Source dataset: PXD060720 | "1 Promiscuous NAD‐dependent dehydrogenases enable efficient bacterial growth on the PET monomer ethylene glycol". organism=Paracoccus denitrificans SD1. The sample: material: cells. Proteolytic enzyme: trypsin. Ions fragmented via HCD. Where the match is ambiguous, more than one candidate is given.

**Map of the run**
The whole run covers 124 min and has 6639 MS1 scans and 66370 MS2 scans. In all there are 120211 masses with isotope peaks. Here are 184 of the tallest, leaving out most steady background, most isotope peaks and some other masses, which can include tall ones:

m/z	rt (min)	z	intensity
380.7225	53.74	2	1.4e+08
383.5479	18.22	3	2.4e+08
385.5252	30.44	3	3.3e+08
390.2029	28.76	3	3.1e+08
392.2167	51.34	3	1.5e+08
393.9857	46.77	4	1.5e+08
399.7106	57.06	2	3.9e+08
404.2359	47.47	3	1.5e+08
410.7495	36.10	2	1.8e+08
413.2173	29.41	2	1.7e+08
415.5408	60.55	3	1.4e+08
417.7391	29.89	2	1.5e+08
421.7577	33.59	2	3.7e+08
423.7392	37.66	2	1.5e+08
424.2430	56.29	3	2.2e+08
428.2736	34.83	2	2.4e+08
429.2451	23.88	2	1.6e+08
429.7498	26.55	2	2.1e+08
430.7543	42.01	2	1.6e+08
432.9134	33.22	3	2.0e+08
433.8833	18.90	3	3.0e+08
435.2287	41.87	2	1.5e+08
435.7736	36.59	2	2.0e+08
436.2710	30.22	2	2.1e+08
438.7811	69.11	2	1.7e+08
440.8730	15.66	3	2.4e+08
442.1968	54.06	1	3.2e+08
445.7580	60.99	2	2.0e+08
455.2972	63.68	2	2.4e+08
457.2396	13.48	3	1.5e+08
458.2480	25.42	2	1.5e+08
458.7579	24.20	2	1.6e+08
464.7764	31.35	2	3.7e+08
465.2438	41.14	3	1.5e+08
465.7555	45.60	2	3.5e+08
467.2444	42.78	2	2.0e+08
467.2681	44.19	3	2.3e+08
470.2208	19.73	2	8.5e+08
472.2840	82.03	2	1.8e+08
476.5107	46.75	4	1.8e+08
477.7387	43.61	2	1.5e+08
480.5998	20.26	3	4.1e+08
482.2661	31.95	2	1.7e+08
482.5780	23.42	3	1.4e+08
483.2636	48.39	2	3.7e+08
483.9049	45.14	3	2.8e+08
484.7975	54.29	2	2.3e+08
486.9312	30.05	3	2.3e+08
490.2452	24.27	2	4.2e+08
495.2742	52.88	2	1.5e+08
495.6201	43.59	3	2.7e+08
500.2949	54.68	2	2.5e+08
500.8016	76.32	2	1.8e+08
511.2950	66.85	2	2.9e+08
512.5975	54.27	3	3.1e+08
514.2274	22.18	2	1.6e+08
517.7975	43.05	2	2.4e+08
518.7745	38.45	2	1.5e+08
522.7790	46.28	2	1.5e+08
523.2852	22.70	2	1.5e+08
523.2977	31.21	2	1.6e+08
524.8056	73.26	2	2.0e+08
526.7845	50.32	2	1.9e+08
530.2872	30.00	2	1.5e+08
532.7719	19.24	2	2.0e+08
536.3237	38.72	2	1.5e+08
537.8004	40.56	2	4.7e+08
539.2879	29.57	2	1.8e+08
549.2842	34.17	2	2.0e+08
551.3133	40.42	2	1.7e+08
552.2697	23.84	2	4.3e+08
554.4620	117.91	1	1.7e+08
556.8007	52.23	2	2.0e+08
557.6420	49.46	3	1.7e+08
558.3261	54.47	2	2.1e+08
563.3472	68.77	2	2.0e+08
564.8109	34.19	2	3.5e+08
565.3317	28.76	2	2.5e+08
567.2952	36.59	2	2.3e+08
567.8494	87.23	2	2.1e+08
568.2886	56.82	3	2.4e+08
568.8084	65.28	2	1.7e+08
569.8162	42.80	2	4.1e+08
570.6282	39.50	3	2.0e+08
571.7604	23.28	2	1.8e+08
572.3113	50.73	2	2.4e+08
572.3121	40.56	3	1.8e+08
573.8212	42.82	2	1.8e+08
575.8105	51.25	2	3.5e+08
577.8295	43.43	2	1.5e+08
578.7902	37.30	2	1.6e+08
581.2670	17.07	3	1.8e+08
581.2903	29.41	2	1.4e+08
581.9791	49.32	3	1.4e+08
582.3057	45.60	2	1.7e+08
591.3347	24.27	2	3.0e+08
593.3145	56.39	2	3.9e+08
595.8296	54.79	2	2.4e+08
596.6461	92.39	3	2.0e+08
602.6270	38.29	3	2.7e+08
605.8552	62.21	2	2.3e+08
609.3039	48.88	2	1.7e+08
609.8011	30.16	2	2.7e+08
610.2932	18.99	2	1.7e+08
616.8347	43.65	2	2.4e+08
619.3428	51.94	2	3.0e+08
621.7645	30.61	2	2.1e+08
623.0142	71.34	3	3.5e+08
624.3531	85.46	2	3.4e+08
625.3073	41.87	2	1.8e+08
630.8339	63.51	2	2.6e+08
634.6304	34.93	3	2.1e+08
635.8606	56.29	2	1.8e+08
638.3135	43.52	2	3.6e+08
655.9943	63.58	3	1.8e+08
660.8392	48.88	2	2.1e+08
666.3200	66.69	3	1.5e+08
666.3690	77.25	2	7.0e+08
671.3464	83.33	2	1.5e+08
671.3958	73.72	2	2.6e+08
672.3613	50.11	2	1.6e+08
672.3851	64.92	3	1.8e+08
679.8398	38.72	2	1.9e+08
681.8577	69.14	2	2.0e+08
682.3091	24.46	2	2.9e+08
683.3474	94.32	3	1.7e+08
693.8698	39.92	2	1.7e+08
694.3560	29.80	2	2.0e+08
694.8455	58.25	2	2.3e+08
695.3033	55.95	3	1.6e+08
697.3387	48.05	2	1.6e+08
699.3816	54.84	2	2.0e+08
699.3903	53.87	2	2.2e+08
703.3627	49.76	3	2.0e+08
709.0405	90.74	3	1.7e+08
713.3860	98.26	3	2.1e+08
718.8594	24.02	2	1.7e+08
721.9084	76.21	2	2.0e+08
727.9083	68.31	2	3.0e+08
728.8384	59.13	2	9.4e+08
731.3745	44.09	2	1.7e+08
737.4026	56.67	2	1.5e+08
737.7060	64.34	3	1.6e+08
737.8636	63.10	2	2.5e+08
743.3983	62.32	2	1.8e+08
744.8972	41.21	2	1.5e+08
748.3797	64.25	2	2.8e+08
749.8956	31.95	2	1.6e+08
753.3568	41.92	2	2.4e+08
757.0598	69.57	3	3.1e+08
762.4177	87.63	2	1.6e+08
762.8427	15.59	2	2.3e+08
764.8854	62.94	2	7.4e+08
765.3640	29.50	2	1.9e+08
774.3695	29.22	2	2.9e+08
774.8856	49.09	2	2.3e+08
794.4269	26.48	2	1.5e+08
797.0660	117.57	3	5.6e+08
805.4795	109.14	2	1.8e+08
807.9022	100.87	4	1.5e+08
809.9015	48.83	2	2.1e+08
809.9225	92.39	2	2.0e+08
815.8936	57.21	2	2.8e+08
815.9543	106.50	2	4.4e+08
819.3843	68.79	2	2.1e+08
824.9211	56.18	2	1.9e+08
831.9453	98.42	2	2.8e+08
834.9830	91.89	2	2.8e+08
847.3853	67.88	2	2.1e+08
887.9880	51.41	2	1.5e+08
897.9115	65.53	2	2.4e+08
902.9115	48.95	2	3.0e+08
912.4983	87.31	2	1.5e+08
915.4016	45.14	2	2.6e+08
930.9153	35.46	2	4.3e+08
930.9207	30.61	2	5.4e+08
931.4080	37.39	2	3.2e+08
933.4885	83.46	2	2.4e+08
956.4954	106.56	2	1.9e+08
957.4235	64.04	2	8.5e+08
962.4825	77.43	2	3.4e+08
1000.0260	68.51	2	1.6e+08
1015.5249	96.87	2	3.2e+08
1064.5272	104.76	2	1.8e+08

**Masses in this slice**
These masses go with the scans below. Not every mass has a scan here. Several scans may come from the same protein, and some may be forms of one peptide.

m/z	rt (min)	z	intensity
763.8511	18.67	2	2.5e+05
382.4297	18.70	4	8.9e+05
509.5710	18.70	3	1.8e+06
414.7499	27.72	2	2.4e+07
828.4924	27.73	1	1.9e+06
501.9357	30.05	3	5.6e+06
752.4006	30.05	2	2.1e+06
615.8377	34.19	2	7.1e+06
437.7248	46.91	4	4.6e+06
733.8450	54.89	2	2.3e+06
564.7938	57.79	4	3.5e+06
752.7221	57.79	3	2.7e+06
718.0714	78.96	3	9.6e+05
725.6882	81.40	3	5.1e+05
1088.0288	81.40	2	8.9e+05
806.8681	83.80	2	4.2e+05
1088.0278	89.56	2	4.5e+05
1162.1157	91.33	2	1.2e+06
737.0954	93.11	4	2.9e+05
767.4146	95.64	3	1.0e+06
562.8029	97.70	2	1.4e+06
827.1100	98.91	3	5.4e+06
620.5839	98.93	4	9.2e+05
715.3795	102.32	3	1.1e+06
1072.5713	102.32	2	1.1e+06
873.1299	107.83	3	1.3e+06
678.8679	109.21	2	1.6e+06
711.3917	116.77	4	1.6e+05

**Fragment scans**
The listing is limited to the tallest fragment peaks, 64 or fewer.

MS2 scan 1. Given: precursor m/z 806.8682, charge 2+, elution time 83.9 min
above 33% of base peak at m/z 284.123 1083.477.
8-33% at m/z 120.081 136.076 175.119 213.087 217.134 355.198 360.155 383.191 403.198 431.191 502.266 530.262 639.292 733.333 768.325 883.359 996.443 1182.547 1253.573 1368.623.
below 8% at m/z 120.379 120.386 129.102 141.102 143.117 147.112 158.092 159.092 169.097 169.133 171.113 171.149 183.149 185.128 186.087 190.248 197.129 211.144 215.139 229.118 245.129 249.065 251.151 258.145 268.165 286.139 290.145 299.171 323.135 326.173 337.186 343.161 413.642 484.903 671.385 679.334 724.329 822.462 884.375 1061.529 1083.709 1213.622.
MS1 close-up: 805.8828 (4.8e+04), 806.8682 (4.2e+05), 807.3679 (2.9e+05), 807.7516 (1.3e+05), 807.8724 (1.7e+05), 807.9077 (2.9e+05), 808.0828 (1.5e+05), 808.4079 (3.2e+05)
Leading candidate: FPDAVSLDEAMFDR
Confidence: 0.99
Other candidates: -
Protein: Glycosyl transferase family 2 (Pden_1948, A1B3E6)
Fragment annotation:
- 120.081: immonium F
- 143.117: internal-AV-CO
- 158.092: y1-NH3
- 171.113: internal-AV
- 175.119: y1
- 213.087: internal-PD
- 217.134: a2
- 229.118: internal-LD
- 245.129: b2
- 258.145: internal-AVS
- 284.123: internal-PDA
- 286.139: internal-DAV
- 290.145: y2
- 360.155: b3
- 383.191: internal-PDAV
- 403.198: a4
- 431.191: b4
- 502.266: a5
- 530.262: b5
- 639.292: y5
- 724.329: y13-H2O^2
- 733.333: y13^2
- 768.325: y6
- 883.359: y7
- 996.443: y8
- 1083.477: y9
- 1182.547: y10
- 1253.573: y11

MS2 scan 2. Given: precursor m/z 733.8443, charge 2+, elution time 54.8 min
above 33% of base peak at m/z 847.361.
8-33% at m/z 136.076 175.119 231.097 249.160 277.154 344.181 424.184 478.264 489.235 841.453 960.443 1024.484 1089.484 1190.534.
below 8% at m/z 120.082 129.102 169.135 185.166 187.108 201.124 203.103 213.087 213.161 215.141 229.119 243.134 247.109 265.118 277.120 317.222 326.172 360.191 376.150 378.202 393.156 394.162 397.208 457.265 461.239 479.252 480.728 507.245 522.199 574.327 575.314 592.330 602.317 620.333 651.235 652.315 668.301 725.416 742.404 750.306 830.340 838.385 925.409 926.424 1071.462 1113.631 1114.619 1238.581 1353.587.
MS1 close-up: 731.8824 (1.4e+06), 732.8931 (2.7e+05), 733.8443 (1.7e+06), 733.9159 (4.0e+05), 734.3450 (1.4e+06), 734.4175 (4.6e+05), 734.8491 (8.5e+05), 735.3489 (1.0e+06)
Leading candidate: LYTELPVEECDR
Confidence: 0.90
Other candidates: -
Protein: Tyrosine--tRNA ligase (tyrS, A1B3B3)
Fragment annotation:
- 136.076: immonium Y
- 175.119: y1
- 201.124: internal-VE-CO
- 203.103: internal-TE-CO
- 213.087: internal-TE-H2O
- 215.141: internal-EL-CO
- 229.119: internal-VE
- 231.097: internal-TE
- 243.134: internal-EL
- 247.109: internal-YT-H2O
- 249.160: a2
- 265.118: internal-YT
- 277.154: b2
- 326.172: internal-PVE
- 344.181: internal-TEL
- 360.191: b3-H2O
- 376.150: internal-YTE-H2O
- 378.202: b3
- 393.156: y3
- 394.162: internal-YTE
- 424.184: y7^2
- 479.252: a4
- 480.728: y8^2
- 489.235: b4-H2O
- 507.245: b4
- 522.199: y4
- 592.330: a5
- 602.317: b5-H2O
- 620.333: b5
- 651.235: y5
- 668.301: y11-H2O^2
- 750.306: y6
- 830.340: y7-NH3
- 847.361: y7
- 960.443: y8
- 1071.462: y9-H2O
- 1089.484: y9
- 1190.534: y10
- 1353.587: y11

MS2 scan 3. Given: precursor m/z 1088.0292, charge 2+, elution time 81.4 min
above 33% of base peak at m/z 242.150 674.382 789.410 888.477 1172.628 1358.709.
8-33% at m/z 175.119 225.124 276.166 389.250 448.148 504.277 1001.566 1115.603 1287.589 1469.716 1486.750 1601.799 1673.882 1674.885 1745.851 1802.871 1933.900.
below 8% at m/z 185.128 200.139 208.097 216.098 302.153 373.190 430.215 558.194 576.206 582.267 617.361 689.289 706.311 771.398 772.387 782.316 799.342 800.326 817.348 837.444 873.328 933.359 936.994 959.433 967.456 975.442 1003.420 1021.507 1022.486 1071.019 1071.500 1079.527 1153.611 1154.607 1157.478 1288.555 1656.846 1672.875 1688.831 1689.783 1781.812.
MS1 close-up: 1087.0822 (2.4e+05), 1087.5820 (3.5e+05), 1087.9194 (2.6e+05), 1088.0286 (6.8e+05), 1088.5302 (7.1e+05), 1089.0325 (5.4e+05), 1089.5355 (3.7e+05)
Leading candidate: LQMGGSDQWGNIVN[Deamidated]GIDLTR
Confidence: 0.99
Other candidates: -
Protein: Tyrosine--tRNA ligase (tyrS, A1B3B3)
Fragment annotation:
- 175.119: y1
- 225.124: b2-NH3
- 242.150: b2
- 276.166: y2
- 373.190: b3
- 389.250: y3
- 430.215: b4
- 504.277: y4
- 617.361: y5
- 674.382: y6
- 689.289: b7
- 771.398: y7-H2O
- 772.387: y7-NH3
- 789.410: y7
- 799.342: b8-H2O
- 800.326: b8-NH3
- 817.348: b8
- 888.477: y8
- 967.456: y18^2
- 1001.566: y9
- 1003.420: b9
- 1022.486: y19-H2O^2
- 1079.527: precursor-NH3^2
- 1115.603: y10
- 1154.607: y11-H2O
- 1157.478: b11-NH3
- 1172.628: y11
- 1287.589: b12
- 1358.709: y12
- 1486.750: y13
- 1601.799: y14
- 1688.831: y15
- 1745.851: y16
- 1802.871: y17
- 1933.900: y18

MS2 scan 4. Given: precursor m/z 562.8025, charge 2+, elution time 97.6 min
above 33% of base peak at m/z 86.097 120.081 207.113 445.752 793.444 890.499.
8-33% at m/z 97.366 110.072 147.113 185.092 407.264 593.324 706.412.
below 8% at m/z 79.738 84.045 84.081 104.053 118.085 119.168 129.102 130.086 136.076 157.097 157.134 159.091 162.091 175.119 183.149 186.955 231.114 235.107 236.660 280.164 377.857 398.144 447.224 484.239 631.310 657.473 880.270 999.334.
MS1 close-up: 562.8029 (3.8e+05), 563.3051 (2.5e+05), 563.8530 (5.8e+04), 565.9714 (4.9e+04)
Leading candidate: SFPSLADFLK
Confidence: 0.99
Other candidates: -
Protein: Glycosyl transferase family 2 (Pden_1948, A1B3E6)
Fragment annotation:
- 84.081: immonium K-NH3
- 86.097: immonium L/I
- 120.081: immonium F
- 129.102: y1-H2O
- 130.086: y1-NH3
- 147.113: y1
- 157.097: internal-PS-CO
- 185.092: internal-PS
- 207.113: a2
- 235.107: b2
- 407.264: y3
- 445.752: y8^2
- 447.224: internal-LADF
- 484.239: internal-PSLAD
- 593.324: y5
- 631.310: internal-PSLADF
- 706.412: y6
- 793.444: y7
- 890.499: y8

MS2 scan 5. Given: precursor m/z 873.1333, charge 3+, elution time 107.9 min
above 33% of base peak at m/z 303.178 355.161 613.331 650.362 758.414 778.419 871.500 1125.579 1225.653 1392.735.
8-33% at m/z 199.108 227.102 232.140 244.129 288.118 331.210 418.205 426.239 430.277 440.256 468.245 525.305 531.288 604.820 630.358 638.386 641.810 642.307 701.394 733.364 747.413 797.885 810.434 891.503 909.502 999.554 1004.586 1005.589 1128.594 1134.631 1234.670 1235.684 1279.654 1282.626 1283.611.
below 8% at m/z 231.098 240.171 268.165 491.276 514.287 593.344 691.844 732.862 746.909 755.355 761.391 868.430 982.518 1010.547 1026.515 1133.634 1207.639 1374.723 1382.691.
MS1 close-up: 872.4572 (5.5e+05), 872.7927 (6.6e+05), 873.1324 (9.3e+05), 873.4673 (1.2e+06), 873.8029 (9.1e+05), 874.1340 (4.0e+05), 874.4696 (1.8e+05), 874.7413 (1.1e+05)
Leading candidate: PGVTAVLGDVTDPGLPEQIGAVLDGAR
Confidence: 0.99
Other candidates: -
Protein: Short-chain dehydrogenase/reductase SDR (Pden_3542, A1B7W8)
Fragment annotation:
- 199.108: internal-PE-CO
- 227.102: internal-PE
- 268.165: internal-PGL
- 303.178: y3
- 355.161: internal-PEQ
- 418.205: y4
- 426.239: b5
- 468.245: internal-LPEQ
- 491.276: y10-H2O^2
- 525.305: b6
- 531.288: y5
- 604.820: y12-NH3^2
- 613.331: y12^2
- 630.358: y6
- 638.386: b7
- 701.394: y7
- 746.909: y15^2
- 747.413: y15^2 isotope
- 758.414: y8
- 810.434: b9
- 871.500: y9
- 909.502: b10
- 999.554: y10
- 1010.547: b11
- 1125.579: b12
- 1128.594: y11
- 1207.639: y12-H2O
- 1225.653: y12
- 1279.654: b14
- 1374.723: b15-H2O
- 1392.735: b15

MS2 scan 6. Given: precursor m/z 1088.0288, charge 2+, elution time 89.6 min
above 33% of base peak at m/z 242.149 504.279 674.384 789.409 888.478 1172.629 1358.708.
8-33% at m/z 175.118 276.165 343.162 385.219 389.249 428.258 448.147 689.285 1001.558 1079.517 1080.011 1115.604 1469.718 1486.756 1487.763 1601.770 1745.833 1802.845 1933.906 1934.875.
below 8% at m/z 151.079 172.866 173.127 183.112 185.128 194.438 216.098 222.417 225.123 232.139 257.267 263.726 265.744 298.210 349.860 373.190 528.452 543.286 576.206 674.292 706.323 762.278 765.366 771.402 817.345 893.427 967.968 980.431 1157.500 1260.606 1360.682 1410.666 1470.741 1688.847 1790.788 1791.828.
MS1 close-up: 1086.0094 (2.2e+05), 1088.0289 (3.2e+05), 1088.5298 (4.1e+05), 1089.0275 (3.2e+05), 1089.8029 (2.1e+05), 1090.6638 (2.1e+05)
Same precursor as scan 3, but 8 min later. The peaks in common include scan 3's y11, y12, y13, y14, y15, y16, y17 and y18.
Leading candidate: LQMGGSDQWGNIVN[Deamidated]GIDLTR
Confidence: 0.99
Other candidates: -
Protein: Tyrosine--tRNA ligase (tyrS, A1B3B3)
Fragment annotation:
- 175.118: y1
- 225.123: b2-NH3
- 242.149: b2
- 276.165: y2
- 373.190: b3
- 389.249: y3
- 504.279: y4
- 674.384: y6
- 689.285: b7
- 771.402: y7-H2O
- 789.409: y7
- 817.345: b8
- 888.478: y8
- 893.427: y17-NH3^2
- 1001.558: y9
- 1079.517: precursor-NH3^2
- 1080.011: precursor-NH3^2 isotope
- 1115.604: y10
- 1172.629: y11
- 1358.708: y12
- 1469.718: y13-NH3
- 1486.756: y13
- 1487.763: y13 isotope
- 1601.770: y14
- 1688.847: y15
- 1745.833: y16
- 1802.845: y17
- 1933.906: y18

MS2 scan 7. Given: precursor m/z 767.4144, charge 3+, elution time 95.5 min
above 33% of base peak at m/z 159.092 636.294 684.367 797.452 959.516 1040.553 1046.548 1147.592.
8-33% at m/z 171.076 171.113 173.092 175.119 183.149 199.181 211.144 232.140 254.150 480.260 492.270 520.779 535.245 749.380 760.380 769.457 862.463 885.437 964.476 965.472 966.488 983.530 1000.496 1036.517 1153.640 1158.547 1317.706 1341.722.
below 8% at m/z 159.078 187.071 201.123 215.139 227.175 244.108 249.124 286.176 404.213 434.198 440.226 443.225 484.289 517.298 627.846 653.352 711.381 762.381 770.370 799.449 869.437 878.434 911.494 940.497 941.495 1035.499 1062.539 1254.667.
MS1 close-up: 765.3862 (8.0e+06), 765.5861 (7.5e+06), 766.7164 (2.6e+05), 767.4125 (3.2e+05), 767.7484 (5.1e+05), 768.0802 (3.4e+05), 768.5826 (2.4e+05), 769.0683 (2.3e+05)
Leading candidate: RVLDAEIWGLTSPLLTTSDGR
Confidence: 0.99
Other candidates: -
Protein: Tyrosine--tRNA ligase (tyrS, A1B3B3)
Fragment annotation:
- 159.078: internal-DA-CO
- 159.092: immonium W
- 171.113: internal-GL
- 175.119: y1
- 183.149: internal-PL-CO
- 187.071: internal-DA
- 199.181: internal-LL-CO
- 211.144: internal-PL
- 215.139: internal-LT
- 227.175: internal-LL
- 232.140: y2
- 244.108: internal-WG
- 434.198: y4
- 480.260: y9^2
- 484.289: b4
- 492.270: b8^2
- 520.779: b9^2
- 535.245: y5
- 627.846: b11^2
- 636.294: y6
- 684.367: b6
- 711.381: b13-NH3^2
- 749.380: y7
- 769.457: a7
- 797.452: b7
- 862.463: y8
- 941.495: y9-H2O
- 959.516: y9
- 966.488: y18^2
- 983.530: b8
- 1040.553: b9
- 1046.548: y10
- 1147.592: y11
- 1153.640: b10
- 1317.706: y13
- 1341.722: b12

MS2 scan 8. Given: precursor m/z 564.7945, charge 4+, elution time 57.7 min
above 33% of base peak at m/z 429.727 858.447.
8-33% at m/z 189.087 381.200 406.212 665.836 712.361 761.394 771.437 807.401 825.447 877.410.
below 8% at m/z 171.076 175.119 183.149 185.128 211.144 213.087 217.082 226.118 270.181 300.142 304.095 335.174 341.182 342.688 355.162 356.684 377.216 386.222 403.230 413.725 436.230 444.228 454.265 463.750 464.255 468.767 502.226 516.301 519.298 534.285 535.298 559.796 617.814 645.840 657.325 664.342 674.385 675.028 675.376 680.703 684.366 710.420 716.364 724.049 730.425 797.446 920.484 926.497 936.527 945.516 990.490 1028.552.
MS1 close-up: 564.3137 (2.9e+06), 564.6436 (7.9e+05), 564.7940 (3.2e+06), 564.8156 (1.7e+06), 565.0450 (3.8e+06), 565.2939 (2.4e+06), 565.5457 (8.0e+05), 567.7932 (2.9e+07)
Leading candidate: SEERPLLTPDKIDENIAGMK
Confidence: 0.99
Other candidates: -
Protein: Tyrosine--tRNA ligase (tyrS, A1B3B3)
Fragment annotation:
- 189.087: a2
- 217.082: b2
- 300.142: b5^2
- 335.174: y3
- 341.182: internal-PDK
- 356.684: b6^2
- 406.212: y4
- 444.228: y12^3
- 454.265: internal-PDKI
- 463.750: b8^2
- 464.255: b8^2 isotope
- 502.226: b4
- 519.298: y5
- 559.796: y10^2
- 657.325: y12-NH3^2
- 665.836: y12^2
- 680.703: y18^3
- 684.366: a6
- 712.361: b6
- 716.364: y13^2
- 797.446: a7
- 825.447: b7
- 877.410: y8
- 926.497: b8
- 990.490: y9
Likely co-fragmented peptide: VGLPPEVFNR (2+), giving y1 175.119, b3 270.181, y3 436.230, y4 535.298, y5 664.342, y6 761.394, y7 858.447, y9 1028.552

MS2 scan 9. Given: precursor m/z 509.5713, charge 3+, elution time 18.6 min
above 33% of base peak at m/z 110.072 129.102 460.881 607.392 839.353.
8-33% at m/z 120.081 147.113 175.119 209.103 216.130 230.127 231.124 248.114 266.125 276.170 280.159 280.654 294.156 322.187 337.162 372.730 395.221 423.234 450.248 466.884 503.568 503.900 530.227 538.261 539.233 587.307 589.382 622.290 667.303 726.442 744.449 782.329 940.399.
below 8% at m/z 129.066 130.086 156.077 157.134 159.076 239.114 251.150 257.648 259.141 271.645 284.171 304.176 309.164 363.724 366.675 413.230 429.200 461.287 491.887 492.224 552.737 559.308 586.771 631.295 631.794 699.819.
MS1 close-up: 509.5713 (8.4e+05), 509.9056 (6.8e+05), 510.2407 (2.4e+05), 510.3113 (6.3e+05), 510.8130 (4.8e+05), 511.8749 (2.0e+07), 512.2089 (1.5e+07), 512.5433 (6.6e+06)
Leading candidate: GAHALHTGDEDFTR
Confidence: 0.99
Other candidates: -
Protein: Short-chain dehydrogenase/reductase SDR (Pden_3542, A1B7W8)
Fragment annotation:
- 110.072: immonium H
- 120.081: immonium F
- 129.066: b2
- 159.076: internal-TG
- 175.119: y1
- 209.103: internal-AH
- 239.114: internal-HT
- 248.114: b3-H2O
- 251.150: internal-LH
- 259.141: y2-NH3
- 266.125: b3
- 276.170: y2
- 294.156: b6^2
- 322.187: internal-HAL
- 337.162: b4
- 423.234: y3
- 450.248: b5
- 466.884: y12^3
- 503.568: precursor-H2O^3
- 503.900: precursor-NH3^3
- 530.227: y9-H2O^2
- 538.261: y4
- 539.233: y9^2
- 552.737: b11^2
- 559.308: a6
- 586.771: y10-H2O^2
- 587.307: b6
- 622.290: y11-H2O^2
- 631.295: y11^2
- 631.794: y11^2 isotope
- 667.303: y5
- 699.819: y12^2
- 782.329: y6
- 839.353: y7
- 940.399: y8

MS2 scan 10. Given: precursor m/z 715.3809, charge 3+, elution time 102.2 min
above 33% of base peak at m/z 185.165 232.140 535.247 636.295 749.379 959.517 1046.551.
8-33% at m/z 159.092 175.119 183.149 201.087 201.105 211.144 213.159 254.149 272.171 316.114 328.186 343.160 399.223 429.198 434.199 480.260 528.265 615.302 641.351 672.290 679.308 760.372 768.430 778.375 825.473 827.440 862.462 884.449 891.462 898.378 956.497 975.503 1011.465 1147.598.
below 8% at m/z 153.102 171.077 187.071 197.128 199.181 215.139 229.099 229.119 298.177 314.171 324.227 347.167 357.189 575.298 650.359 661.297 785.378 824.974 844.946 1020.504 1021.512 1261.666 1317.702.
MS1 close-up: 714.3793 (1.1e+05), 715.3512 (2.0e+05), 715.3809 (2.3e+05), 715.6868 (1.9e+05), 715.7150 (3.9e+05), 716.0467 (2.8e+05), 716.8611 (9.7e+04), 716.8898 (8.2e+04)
Relative to scan 7, the neutral mass is about 156.10 Da lighter. Recurring here: that scan's y6, y7, y8, y9, y9^2, y10, y11 and y13. Moved by the same mass: that scan's b4 to 328.186 (b3 here), b6 to 528.265 (b5 here), b7 to 641.351 (b6 here), b9 to 884.449 (b8 here).
Leading candidate: VLDAEIWGLTSPLLTTSDGR
Confidence: 0.99
Other candidates: -
Protein: Tyrosine--tRNA ligase (tyrS, A1B3B3)
Fragment annotation:
- 159.092: immonium W
- 175.119: y1
- 183.149: internal-PL-CO
- 185.165: a2
- 187.071: internal-DA
- 197.128: internal-LT-H2O
- 201.087: internal-AE
- 211.144: internal-PL
- 213.159: b2
- 215.139: internal-LT
- 229.119: internal-LD
- 232.140: y2
- 298.177: internal-SPL
- 314.171: internal-AEI
- 316.114: internal-DAE
- 324.227: internal-PLL
- 328.186: b3
- 347.167: y3
- 357.189: internal-IWG
- 399.223: b4
- 429.198: internal-LDAE
- 434.199: y4
- 480.260: y9^2
- 528.265: b5
- 535.247: y5
- 636.295: y6
- 641.351: b6
- 749.379: y7
- 862.462: y8
- 884.449: b8
- 959.517: y9
- 1046.551: y10
- 1147.598: y11
- 1317.702: y13
Likely co-fragmented peptide: VDQVDDPELLELVEM[Oxidation]EVR (3+), giving b3 343.160, y5 679.308, y6 778.375, y7 891.462, b8 898.378, b9 1011.465, y8 1020.504

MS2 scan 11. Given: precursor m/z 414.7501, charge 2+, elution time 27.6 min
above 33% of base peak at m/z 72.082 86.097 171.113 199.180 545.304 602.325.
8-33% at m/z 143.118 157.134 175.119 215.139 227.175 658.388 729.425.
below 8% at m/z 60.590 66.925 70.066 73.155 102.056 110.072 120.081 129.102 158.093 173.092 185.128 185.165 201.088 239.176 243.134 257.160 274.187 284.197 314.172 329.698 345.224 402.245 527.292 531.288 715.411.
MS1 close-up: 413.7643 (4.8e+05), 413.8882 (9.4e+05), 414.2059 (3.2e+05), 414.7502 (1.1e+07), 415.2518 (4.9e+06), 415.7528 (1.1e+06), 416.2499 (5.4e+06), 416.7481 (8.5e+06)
Leading candidate: LIAEGGLR
Confidence: 0.98
Other candidates: -
Protein: Tyrosine--tRNA ligase (tyrS, A1B3B3)
Fragment annotation:
- 86.097: immonium L/I
- 102.056: immonium E
- 157.134: internal-IA-CO
- 158.093: y1-NH3
- 173.092: internal-AE-CO
- 175.119: y1
- 185.128: internal-IA
- 199.180: a2
- 201.088: internal-AE
- 227.175: b2
- 314.172: internal-IAE
- 345.224: y3
- 402.245: y4
- 531.288: y5
- 602.325: y6
- 715.411: y7
Likely co-fragmented peptide: VAIEAAVR (2+), giving b2 171.113, y2 274.187, b3 284.197, y5 545.304, y6 658.388, y7 729.425

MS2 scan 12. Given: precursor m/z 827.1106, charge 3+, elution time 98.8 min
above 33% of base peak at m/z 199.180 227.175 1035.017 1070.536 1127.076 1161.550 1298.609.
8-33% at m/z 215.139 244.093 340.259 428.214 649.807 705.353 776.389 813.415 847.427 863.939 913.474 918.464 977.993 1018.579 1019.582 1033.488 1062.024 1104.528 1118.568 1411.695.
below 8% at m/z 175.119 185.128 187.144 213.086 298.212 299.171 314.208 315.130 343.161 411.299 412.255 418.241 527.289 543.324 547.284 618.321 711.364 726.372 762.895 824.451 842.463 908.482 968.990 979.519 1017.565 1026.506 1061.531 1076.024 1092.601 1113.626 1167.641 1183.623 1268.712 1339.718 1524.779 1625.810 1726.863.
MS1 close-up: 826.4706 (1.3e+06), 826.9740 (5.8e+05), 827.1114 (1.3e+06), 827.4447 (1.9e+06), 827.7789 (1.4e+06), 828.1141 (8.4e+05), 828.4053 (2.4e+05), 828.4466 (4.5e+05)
Leading candidate: IILANEVTTLLHGADAAASAEATAR
Confidence: 0.99
Other candidates: -
Protein: Tyrosine--tRNA ligase (tyrS, A1B3B3)
Fragment annotation:
- 175.119: y1
- 185.128: internal-LA
- 187.144: internal-TL-CO
- 199.180: a2
- 215.139: internal-TL
- 227.175: b2
- 244.093: internal-NE
- 298.212: internal-ILA
- 299.171: internal-LAN
- 315.130: internal-ANE
- 340.259: b3
- 343.161: internal-NEV
- 411.299: b4
- 412.255: internal-ILAN
- 418.241: y4
- 428.214: internal-LANE
- 547.284: y5
- 618.321: y6
- 649.807: y14^2
- 705.353: y7
- 762.895: y16^2
- 776.389: y8
- 813.415: y17^2
- 847.427: y9
- 863.939: y18^2
- 913.474: y19^2
- 918.464: y10
- 968.990: y20-H2O^2
- 977.993: y20^2
- 1026.506: y21-NH3^2
- 1033.488: y11
- 1035.017: y21^2
- 1061.531: y22-H2O^2
- 1062.024: y22-NH3^2
- 1070.536: y22^2
- 1104.528: y12
- 1118.568: y23-NH3^2
- 1127.076: y23^2
- 1161.550: y13
- 1183.623: y24^2
- 1298.609: y14
- 1411.695: y15
- 1524.779: y16
- 1625.810: y17
- 1726.863: y18

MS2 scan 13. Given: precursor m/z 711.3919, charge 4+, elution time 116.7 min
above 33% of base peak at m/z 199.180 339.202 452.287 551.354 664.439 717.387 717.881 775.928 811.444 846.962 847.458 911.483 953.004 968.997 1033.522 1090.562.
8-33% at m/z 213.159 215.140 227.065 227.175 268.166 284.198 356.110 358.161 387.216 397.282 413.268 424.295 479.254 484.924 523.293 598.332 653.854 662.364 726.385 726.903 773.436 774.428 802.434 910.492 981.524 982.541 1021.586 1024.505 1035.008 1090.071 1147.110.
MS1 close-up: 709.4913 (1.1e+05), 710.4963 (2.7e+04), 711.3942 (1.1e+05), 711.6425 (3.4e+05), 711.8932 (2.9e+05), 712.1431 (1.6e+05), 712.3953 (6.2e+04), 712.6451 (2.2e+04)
Leading candidate: GPIALVLIEDEAAVQQTLAHHLTAGFK
Confidence: 0.99
Other candidates: -
Protein: Glycosyl transferase family 2 (Pden_1948, A1B3E6)
Fragment annotation:
- 199.180: internal-LI-CO
- 213.159: internal-LV
- 215.140: internal-TL
- 227.175: internal-LI
- 268.166: b3
- 284.198: internal-ALV
- 339.202: b4
- 358.161: internal-IED
- 387.216: y7^2
- 397.282: internal-IALV
- 424.295: a5
- 452.287: b5
- 523.293: y5
- 551.354: b6
- 598.332: y11^2
- 653.854: y12-NH3^2
- 662.364: y12^2
- 664.439: b7
- 717.387: y13-H2O^2
- 717.881: y13-NH3^2
- 726.385: y13^2
- 773.436: y7
- 775.928: y14^2
- 802.434: y15-H2O^2
- 811.444: y15^2
- 846.962: y16^2
- 847.458: y16^2 isotope
- 910.492: y8
- 911.483: y17^2
- 968.997: y18^2
- 981.524: y9
- 1021.586: b10
- 1024.505: y19-H2O^2
- 1033.522: y19^2
- 1090.071: y20^2

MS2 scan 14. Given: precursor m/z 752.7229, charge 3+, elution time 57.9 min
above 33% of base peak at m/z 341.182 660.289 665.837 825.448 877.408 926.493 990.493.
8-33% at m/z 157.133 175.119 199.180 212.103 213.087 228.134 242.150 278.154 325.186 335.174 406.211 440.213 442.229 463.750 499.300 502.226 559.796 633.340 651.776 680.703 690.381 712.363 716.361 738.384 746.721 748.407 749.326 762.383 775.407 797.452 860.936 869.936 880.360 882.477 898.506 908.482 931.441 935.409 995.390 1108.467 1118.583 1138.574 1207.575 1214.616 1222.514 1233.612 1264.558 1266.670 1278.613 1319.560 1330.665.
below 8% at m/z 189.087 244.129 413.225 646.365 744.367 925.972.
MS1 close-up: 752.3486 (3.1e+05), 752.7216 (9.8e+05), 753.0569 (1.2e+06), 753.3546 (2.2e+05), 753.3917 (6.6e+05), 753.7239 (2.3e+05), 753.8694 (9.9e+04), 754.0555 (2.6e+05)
Same neutral mass as scan 8, at another charge and at about the same time. The peaks in common include that scan's b8^2, y3, y4, y8, y9, y10^2, y12^2 and y13^2.
Leading candidate: SEERPLLTPDKIDENIAGMK
Confidence: 0.99
Other candidates: -
Protein: Tyrosine--tRNA ligase (tyrS, A1B3B3)
Fragment annotation:
- 189.087: a2
- 213.087: internal-PD
- 228.134: internal-NI
- 242.150: internal-IAG
- 244.129: internal-DK
- 278.154: y2
- 335.174: y3
- 341.182: internal-PDK
- 406.211: y4
- 413.225: b7^2
- 442.229: internal-TPDK
- 463.750: b8^2
- 502.226: b4
- 559.796: y10^2
- 633.340: y6
- 665.837: y12^2
- 690.381: b12^2
- 712.363: b6
- 716.361: y13^2
- 744.367: y7-H2O
- 746.721: precursor-H2O^3
- 762.383: y7
- 797.452: a7
- 825.448: b7
- 877.408: y8
- 908.482: b8-H2O
- 925.972: b16^2
- 926.493: b8
- 990.493: y9
- 1118.583: y10
- 1138.574: b10
- 1233.612: y11
- 1266.670: b11
- 1330.665: y12
Likely co-fragmented peptide: AIPNLDMDQMAER (2+), giving y1 175.119, y6 749.326, y7 880.360, y8 995.390, y10 1222.514

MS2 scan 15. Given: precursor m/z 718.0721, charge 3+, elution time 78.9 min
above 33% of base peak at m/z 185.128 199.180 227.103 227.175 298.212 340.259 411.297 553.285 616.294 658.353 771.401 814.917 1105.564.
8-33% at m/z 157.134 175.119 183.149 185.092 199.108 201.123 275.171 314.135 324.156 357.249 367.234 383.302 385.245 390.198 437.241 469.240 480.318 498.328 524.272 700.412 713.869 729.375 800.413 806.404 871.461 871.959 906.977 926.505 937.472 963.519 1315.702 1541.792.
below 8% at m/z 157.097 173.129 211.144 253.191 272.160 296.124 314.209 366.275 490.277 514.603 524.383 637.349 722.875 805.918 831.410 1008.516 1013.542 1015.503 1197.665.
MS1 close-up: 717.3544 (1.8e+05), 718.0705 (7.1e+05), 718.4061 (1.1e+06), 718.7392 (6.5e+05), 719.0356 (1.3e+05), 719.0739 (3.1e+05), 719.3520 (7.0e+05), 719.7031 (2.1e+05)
Leading candidate: LILALSPEPLPAHALPEDGAK
Confidence: 0.99
Other candidates: -
Protein: Glycosyl transferase family 2 (Pden_1948, A1B3E6)
Fragment annotation:
- 157.097: internal-SP-CO
- 157.134: internal-LA-CO
- 183.149: internal-PL-CO
- 185.092: internal-SP
- 185.128: internal-LA
- 199.108: internal-PE-CO
- 199.180: a2
- 201.123: y2-NH3
- 211.144: internal-PL
- 227.103: internal-PE
- 227.175: b2
- 272.160: internal-ALS
- 275.171: y3
- 296.124: internal-SPE-H2O
- 298.212: internal-ILA
- 314.135: internal-SPE
- 324.156: internal-PEP
- 340.259: b3
- 383.302: a4
- 385.245: internal-LALS
- 390.198: y4
- 411.297: b4
- 437.241: internal-PEPL
- 469.240: y9^2
- 490.277: internal-PAHAL
- 524.383: b5
- 553.285: y11^2
- 616.294: y6
- 658.353: y13^2
- 713.869: y14-H2O^2
- 722.875: y14^2
- 729.375: y7
- 771.401: y15^2
- 800.413: y8
- 805.918: y16-H2O^2
- 806.404: y16-NH3^2
- 814.917: y16^2
- 871.461: y17^2
- 871.959: y17^2 isotope
- 906.977: y18^2
- 937.472: y9
- 963.519: y19^2
- 1008.516: y10
- 1105.564: y11
- 1315.702: y13
- 1541.792: y15

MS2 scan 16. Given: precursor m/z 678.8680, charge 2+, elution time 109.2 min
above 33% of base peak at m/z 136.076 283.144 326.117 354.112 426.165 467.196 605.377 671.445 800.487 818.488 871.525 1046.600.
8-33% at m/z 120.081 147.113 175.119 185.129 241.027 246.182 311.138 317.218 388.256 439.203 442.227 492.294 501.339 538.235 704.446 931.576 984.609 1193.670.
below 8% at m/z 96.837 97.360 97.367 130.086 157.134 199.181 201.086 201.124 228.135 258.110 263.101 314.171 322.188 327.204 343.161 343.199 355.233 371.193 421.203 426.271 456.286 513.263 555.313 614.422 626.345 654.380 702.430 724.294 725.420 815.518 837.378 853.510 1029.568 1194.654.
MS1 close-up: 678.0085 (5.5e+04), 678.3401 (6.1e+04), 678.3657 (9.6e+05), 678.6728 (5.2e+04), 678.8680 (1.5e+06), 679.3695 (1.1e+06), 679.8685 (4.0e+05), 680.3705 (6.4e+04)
Leading candidate: YFDINVLGLFR
Confidence: 0.99
Other candidates: -
Protein: Short-chain dehydrogenase/reductase SDR (Pden_3542, A1B7W8)
Fragment annotation:
- 120.081: immonium F
- 136.076: immonium Y
- 175.119: y1
- 228.135: internal-IN
- 263.101: internal-FD
- 283.144: a2
- 311.138: b2
- 322.188: y2
- 327.204: internal-INV
- 343.161: internal-DIN
- 426.165: b3
- 442.227: internal-DINV
- 492.294: y4
- 605.377: y5
- 704.446: y6
- 818.488: y7
- 931.576: y8
- 1029.568: y9-NH3
- 1046.600: y9
- 1193.670: y10

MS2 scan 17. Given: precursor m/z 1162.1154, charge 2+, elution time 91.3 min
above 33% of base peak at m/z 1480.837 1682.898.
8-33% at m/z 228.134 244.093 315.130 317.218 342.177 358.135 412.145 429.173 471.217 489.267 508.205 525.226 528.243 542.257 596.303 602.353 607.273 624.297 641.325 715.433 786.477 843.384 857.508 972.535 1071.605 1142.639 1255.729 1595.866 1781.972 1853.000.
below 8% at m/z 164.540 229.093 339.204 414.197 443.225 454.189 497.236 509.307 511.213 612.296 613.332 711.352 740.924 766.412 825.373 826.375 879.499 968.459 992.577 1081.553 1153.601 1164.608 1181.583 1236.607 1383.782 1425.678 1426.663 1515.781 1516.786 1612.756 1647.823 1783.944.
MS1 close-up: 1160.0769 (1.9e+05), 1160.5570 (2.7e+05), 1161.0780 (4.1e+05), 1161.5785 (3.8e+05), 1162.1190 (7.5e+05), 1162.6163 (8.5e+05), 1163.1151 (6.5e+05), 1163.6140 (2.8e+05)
Leading candidate: LNNEAVSDPQLAVDAALIGDGLK
Confidence: 0.99
Other candidates: -
Protein: Tyrosine--tRNA ligase (tyrS, A1B3B3)
Fragment annotation:
- 228.134: b2
- 229.093: internal-NN
- 244.093: internal-NE
- 315.130: internal-NEA
- 317.218: y3
- 339.204: internal-PQL
- 342.177: b3
- 358.135: internal-NNE
- 414.197: internal-NEAV
- 429.173: internal-NNEA
- 443.225: a4
- 454.189: b4-NH3
- 471.217: b4
- 489.267: y5
- 509.307: internal-PQLAV
- 525.226: b5-NH3
- 542.257: b5
- 602.353: y6
- 613.332: a6
- 624.297: b6-NH3
- 641.325: b6
- 715.433: y7
- 740.924: y15^2
- 786.477: y8
- 825.373: b8-H2O
- 843.384: b8
- 857.508: y9
- 972.535: y10
- 1071.605: y11
- 1142.639: y12
- 1153.601: precursor-NH3^2
- 1181.583: b11
- 1255.729: y13
- 1383.782: y14
- 1480.837: y15
- 1595.866: y16
- 1682.898: y17
- 1781.972: y18
- 1853.000: y19

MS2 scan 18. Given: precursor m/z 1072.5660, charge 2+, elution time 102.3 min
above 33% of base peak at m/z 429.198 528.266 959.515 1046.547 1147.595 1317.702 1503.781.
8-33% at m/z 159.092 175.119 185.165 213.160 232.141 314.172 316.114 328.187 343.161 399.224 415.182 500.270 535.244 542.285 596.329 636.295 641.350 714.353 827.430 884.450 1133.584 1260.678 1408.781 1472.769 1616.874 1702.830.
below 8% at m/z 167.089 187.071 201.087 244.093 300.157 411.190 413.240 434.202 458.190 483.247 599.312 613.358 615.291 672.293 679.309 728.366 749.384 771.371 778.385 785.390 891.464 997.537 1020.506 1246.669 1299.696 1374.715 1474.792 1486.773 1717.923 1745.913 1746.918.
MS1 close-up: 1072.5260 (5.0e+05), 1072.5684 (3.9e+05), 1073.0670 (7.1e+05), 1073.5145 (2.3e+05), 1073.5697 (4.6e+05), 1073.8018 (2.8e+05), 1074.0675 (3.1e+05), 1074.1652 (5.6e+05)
Same neutral mass as scan 10, at another charge and at about the same time. Shared peaks include that scan's y4, y5, y6, y7, y9, y10, y11 and y13.
Leading candidate: VLDAEIWGLTSPLLTTSDGR
Confidence: 0.99
Other candidates: -
Protein: Tyrosine--tRNA ligase (tyrS, A1B3B3)
Fragment annotation:
- 159.092: immonium W
- 175.119: y1
- 185.165: a2
- 187.071: internal-DA
- 201.087: internal-AE
- 213.160: b2
- 232.141: y2
- 300.157: internal-LDA
- 314.172: internal-AEI
- 316.114: internal-DAE
- 328.187: b3
- 399.224: b4
- 429.198: internal-LDAE
- 434.202: y4
- 500.270: a5
- 528.266: b5
- 535.244: y5
- 613.358: a6
- 636.295: y6
- 641.350: b6
- 749.384: y7
- 827.430: b7
- 884.450: b8
- 959.515: y9
- 997.537: b9
- 1046.547: y10
- 1147.595: y11
- 1260.678: y12
- 1299.696: y13-H2O
- 1317.702: y13
- 1503.781: y14
- 1616.874: y15
- 1745.913: y16
- 1746.918: y16 isotope
Likely co-fragmented peptide: VDQVDDPELLELVEM[Oxidation]EVR (2+), giving b3 343.161, y5 679.309, y7 891.464, y8 1020.506, y9 1133.584, y10 1246.669, y12 1472.769, y14 1702.830

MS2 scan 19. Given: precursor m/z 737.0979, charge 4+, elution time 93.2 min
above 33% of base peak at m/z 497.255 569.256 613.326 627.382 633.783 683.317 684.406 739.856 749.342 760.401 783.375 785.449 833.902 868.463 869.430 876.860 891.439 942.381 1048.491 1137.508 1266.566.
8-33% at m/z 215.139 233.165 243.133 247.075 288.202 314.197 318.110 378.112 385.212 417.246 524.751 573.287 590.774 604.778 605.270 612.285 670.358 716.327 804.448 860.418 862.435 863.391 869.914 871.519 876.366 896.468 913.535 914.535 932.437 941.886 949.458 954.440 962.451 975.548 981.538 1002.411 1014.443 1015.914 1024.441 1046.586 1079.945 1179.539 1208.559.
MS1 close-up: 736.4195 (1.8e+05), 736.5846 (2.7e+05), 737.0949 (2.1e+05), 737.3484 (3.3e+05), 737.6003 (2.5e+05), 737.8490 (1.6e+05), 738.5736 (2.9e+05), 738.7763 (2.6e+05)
Leading candidate: KGQADIFMMDAATSLVSMGEIHDHANR
Confidence: 0.99
Other candidates: -
Protein: (R)-2-hydroxyacid dehydrogenase (Pden_0241, A1AYL1)
Fragment annotation:
- 215.139: internal-EI-CO
- 243.133: internal-EI
- 247.075: internal-MD
- 318.110: internal-MDA
- 378.112: internal-MMD
- 497.255: y4
- 524.751: y9^2
- 569.256: b10^2
- 604.778: b11^2
- 612.285: y5
- 613.326: b6
- 633.783: y11^2
- 683.317: y12^2
- 739.856: y13^2
- 749.342: y6
- 760.401: b7
- 783.375: y14^2
- 833.902: y15^2
- 860.418: y16-H2O^2
- 862.435: y7
- 869.430: y16^2
- 891.439: b8
- 949.458: b18^2
- 962.451: y18^2
- 1048.491: y9
- 1137.508: b10
- 1179.539: y10
- 1208.559: b11
- 1266.566: y11

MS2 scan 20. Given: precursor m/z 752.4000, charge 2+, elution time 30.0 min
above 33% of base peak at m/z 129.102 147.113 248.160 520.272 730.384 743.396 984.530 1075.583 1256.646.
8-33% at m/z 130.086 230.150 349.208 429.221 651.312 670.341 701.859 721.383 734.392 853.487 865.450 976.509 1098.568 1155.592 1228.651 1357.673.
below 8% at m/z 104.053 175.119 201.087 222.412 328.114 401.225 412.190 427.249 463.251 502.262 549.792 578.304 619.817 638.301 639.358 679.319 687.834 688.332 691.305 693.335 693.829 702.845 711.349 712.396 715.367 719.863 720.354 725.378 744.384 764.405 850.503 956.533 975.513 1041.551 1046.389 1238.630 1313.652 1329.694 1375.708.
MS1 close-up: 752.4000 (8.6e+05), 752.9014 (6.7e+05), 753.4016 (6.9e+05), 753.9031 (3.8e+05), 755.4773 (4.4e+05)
Leading candidate: TGNRPITLMGGGTTK
Confidence: 0.99
Other candidates: -
Protein: Tyrosine--tRNA ligase (tyrS, A1B3B3)
Fragment annotation:
- 104.053: immonium M
- 129.102: y1-H2O
- 130.086: y1-NH3
- 147.113: y1
- 230.150: y2-H2O
- 248.160: y2
- 349.208: y3
- 401.225: a4
- 412.190: b4-NH3
- 427.249: b8^2
- 429.221: b4
- 463.251: y5
- 502.262: y6-H2O
- 520.272: y6
- 549.792: b11^2
- 578.304: b12^2
- 619.817: b13-H2O^2
- 639.358: b6
- 651.312: y7
- 670.341: b14-H2O^2
- 743.396: precursor-H2O^2
- 764.405: y8
- 853.487: b8
- 865.450: y9
- 956.533: a9
- 984.530: b9
- 1041.551: b10
- 1075.583: y11
- 1098.568: b11
- 1155.592: b12
- 1228.651: a13
- 1238.630: b13-H2O
- 1256.646: b13
- 1329.694: a14
- 1357.673: b14

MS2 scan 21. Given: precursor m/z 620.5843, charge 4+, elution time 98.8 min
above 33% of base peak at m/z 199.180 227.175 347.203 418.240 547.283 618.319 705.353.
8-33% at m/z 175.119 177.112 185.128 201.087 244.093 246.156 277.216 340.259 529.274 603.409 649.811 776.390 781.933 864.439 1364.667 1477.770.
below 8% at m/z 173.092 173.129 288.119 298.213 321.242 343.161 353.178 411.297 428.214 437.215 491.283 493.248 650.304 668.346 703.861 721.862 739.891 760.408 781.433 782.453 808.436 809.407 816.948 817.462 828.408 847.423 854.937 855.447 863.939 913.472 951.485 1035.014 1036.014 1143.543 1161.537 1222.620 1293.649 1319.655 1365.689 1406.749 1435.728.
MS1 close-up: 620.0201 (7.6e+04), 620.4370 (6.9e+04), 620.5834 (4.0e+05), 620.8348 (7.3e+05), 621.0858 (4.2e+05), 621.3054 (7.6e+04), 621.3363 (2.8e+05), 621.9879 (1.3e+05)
Same neutral mass as scan 12, in a different charge state and at about the same time. Recurring here: that scan's y7, y8, y9, y13, y14^2, y18^2, y19^2 and y21^2.
Leading candidate: IILANEVTTLLHGADAAASAEATAR
Confidence: 0.99
Other candidates: -
Protein: Tyrosine--tRNA ligase (tyrS, A1B3B3)
Fragment annotation:
- 173.092: internal-AT
- 175.119: y1
- 185.128: internal-LA
- 199.180: a2
- 201.087: internal-AE
- 227.175: b2
- 244.093: internal-NE
- 246.156: y2
- 288.119: internal-SAE
- 298.213: internal-ILA
- 340.259: b3
- 343.161: internal-NEV
- 347.203: y3
- 353.178: y7^2
- 411.297: b4
- 418.240: y4
- 428.214: internal-LANE
- 529.274: y5-H2O
- 547.283: y5
- 618.319: y6
- 649.811: y14^2
- 705.353: y7
- 776.390: y8
- 781.433: b15^2
- 781.933: b15^2 isotope
- 808.436: b16-NH3^2
- 816.948: b16^2
- 847.423: y9
- 854.937: y18-H2O^2
- 863.939: y18^2
- 864.439: y18^2 isotope
- 913.472: y19^2
- 1035.014: y21^2
- 1143.543: y13-H2O
- 1161.537: y13

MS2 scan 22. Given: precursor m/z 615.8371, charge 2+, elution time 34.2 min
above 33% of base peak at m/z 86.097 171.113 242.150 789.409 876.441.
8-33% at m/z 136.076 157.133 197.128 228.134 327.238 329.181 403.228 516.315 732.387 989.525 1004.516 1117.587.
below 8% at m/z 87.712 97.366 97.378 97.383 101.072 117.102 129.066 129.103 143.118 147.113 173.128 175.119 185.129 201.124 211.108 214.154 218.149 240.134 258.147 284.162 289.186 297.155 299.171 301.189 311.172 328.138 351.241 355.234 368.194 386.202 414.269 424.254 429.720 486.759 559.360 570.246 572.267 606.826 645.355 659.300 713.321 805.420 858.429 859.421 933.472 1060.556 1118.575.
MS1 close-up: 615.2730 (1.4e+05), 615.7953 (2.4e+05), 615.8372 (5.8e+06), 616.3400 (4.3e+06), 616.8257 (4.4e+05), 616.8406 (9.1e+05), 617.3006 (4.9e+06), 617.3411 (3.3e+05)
Leading candidate: LGALSGSEINAAK
Confidence: 0.99
Other candidates: -
Protein: Tyrosine--tRNA ligase (tyrS, A1B3B3)
Fragment annotation:
- 86.097: immonium L/I
- 101.072: internal-GA-CO
- 129.066: internal-GA
- 129.103: y1-H2O
- 143.118: a2
- 147.113: y1
- 157.133: internal-AL-CO
- 171.113: b2
- 185.129: internal-AL
- 201.124: y2-NH3
- 214.154: a3
- 218.149: y2
- 240.134: internal-LSG-H2O
- 242.150: b3
- 258.147: internal-LSG
- 289.186: y3
- 327.238: a4
- 329.181: internal-GALS
- 355.234: b4
- 386.202: y4-NH3
- 403.228: y4
- 424.254: b5-H2O
- 429.720: y9-H2O^2
- 516.315: y5
- 606.826: precursor-H2O^2
- 645.355: y6
- 732.387: y7
- 789.409: y8
- 858.429: y9-H2O
- 859.421: y9-NH3
- 876.441: y9
- 989.525: y10
- 1060.556: y11
- 1117.587: y12
Likely co-fragmented peptide: VQAQMDTVIAR (2+), giving y1 175.119, b2 228.134, b3 299.171, y5 559.360, y7 805.420, y9 1004.516

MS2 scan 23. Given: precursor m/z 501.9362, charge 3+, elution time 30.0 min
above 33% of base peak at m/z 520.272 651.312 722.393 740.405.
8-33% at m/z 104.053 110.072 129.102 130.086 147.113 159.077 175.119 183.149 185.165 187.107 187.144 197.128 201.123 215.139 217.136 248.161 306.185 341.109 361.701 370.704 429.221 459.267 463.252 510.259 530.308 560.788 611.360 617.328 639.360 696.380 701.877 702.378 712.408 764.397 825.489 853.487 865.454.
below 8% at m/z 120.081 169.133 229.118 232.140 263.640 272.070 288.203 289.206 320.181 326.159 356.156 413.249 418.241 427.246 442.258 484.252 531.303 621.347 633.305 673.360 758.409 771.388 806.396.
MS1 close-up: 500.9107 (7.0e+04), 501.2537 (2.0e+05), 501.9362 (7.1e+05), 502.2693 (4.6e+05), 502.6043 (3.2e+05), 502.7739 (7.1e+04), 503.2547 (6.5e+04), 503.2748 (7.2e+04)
The same neutral mass as scan 20, in a different charge state and at about the same time. Shared peaks include that scan's b8^2, y1, y2, y5, y6, y7, y8 and y9.
Leading candidate: TGNRPITLMGGGTTK
Confidence: 0.99
Other candidates: -
Protein: Tyrosine--tRNA ligase (tyrS, A1B3B3)
Fragment annotation:
- 104.053: immonium M
- 129.102: y1-H2O
- 130.086: y1-NH3
- 147.113: y1
- 159.077: b2
- 187.144: internal-IT-CO
- 197.128: internal-IT-H2O
- 215.139: internal-IT
- 248.161: y2
- 263.640: b5^2
- 320.181: b6^2
- 326.159: y7^2
- 361.701: b7-H2O^2
- 370.704: b7^2
- 418.241: b8-H2O^2
- 427.246: b8^2
- 429.221: b4
- 459.267: internal-ITLM
- 463.252: y5
- 484.252: b9-NH3^2
- 520.272: y6
- 611.360: a6
- 621.347: b6-H2O
- 633.305: y7-H2O
- 639.360: b6
- 651.312: y7
- 673.360: y13^2
- 701.877: y14^2
- 702.378: y14^2 isotope
- 712.408: a7
- 722.393: b7-H2O
- 740.405: b7
- 764.397: y8
- 825.489: a8
- 853.487: b8
- 865.454: y9

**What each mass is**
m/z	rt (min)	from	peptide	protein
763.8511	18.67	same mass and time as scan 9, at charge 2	GAHALHTGDEDFTR	Short-chain dehydrogenase/reductase SDR (A1B7W8)
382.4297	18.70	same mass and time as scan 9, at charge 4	GAHALHTGDEDFTR	Short-chain dehydrogenase/reductase SDR (A1B7W8)
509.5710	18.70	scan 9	GAHALHTGDEDFTR	Short-chain dehydrogenase/reductase SDR (A1B7W8)
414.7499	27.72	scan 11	LIAEGGLR	tyrS
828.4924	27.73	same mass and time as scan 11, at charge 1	LIAEGGLR	tyrS
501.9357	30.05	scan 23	TGNRPITLMGGGTTK	tyrS
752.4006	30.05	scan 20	TGNRPITLMGGGTTK	tyrS
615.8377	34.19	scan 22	LGALSGSEINAAK	tyrS
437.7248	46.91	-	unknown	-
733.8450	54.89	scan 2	LYTELPVEECDR	tyrS
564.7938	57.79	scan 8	SEERPLLTPDKIDENIAGMK	tyrS
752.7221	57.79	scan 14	SEERPLLTPDKIDENIAGMK	tyrS
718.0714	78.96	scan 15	LILALSPEPLPAHALPEDGAK	Glycosyl transferase family 2 (A1B3E6)
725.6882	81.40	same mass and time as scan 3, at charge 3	LQMGGSDQWGNIVN[Deamidated]GIDLTR	tyrS
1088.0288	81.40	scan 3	LQMGGSDQWGNIVN[Deamidated]GIDLTR	tyrS
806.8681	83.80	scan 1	FPDAVSLDEAMFDR	Glycosyl transferase family 2 (A1B3E6)
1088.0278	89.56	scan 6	LQMGGSDQWGNIVN[Deamidated]GIDLTR	tyrS
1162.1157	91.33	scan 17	LNNEAVSDPQLAVDAALIGDGLK	tyrS
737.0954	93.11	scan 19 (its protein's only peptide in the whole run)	KGQADIFMMDAATSLVSMGEIHDHANR	(R)-2-hydroxyacid dehydrogenase (A1AYL1) (rests on one peptide)
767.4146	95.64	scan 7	RVLDAEIWGLTSPLLTTSDGR	tyrS
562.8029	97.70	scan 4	SFPSLADFLK	Glycosyl transferase family 2 (A1B3E6)
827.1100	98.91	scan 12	IILANEVTTLLHGADAAASAEATAR	tyrS
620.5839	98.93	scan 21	IILANEVTTLLHGADAAASAEATAR	tyrS
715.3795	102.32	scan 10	VLDAEIWGLTSPLLTTSDGR	tyrS
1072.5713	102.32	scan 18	VLDAEIWGLTSPLLTTSDGR	tyrS
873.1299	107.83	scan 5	PGVTAVLGDVTDPGLPEQIGAVLDGAR	Short-chain dehydrogenase/reductase SDR (A1B7W8)
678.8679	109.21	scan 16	YFDINVLGLFR	Short-chain dehydrogenase/reductase SDR (A1B7W8)
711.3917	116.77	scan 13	GPIALVLIEDEAAVQQTLAHHLTAGFK	Glycosyl transferase family 2 (A1B3E6)

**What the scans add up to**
- Scans 1, 4, 13 and 15: 4 peptides of Glycosyl transferase family 2 (Pden_1948, A1B3E6). These scans cover residues 2-11, 20-67 and 148-161 of its 291 residues.
- Scans 2, 3, 6, 7, 8, 10, 11, 12, 14, 17, 18, 20, 21, 22 and 23: 10 peptides of Tyrosine--tRNA ligase (tyrS, A1B3B3). These scans cover residues 67-81, 89-108, 194-234, 274-323 and 370-400 of its 414 residues.
- Scans 5, 9 and 16: 3 peptides of Short-chain dehydrogenase/reductase SDR (Pden_3542, A1B7W8). These scans cover residues 53-79 and 94-118 of its 261 residues.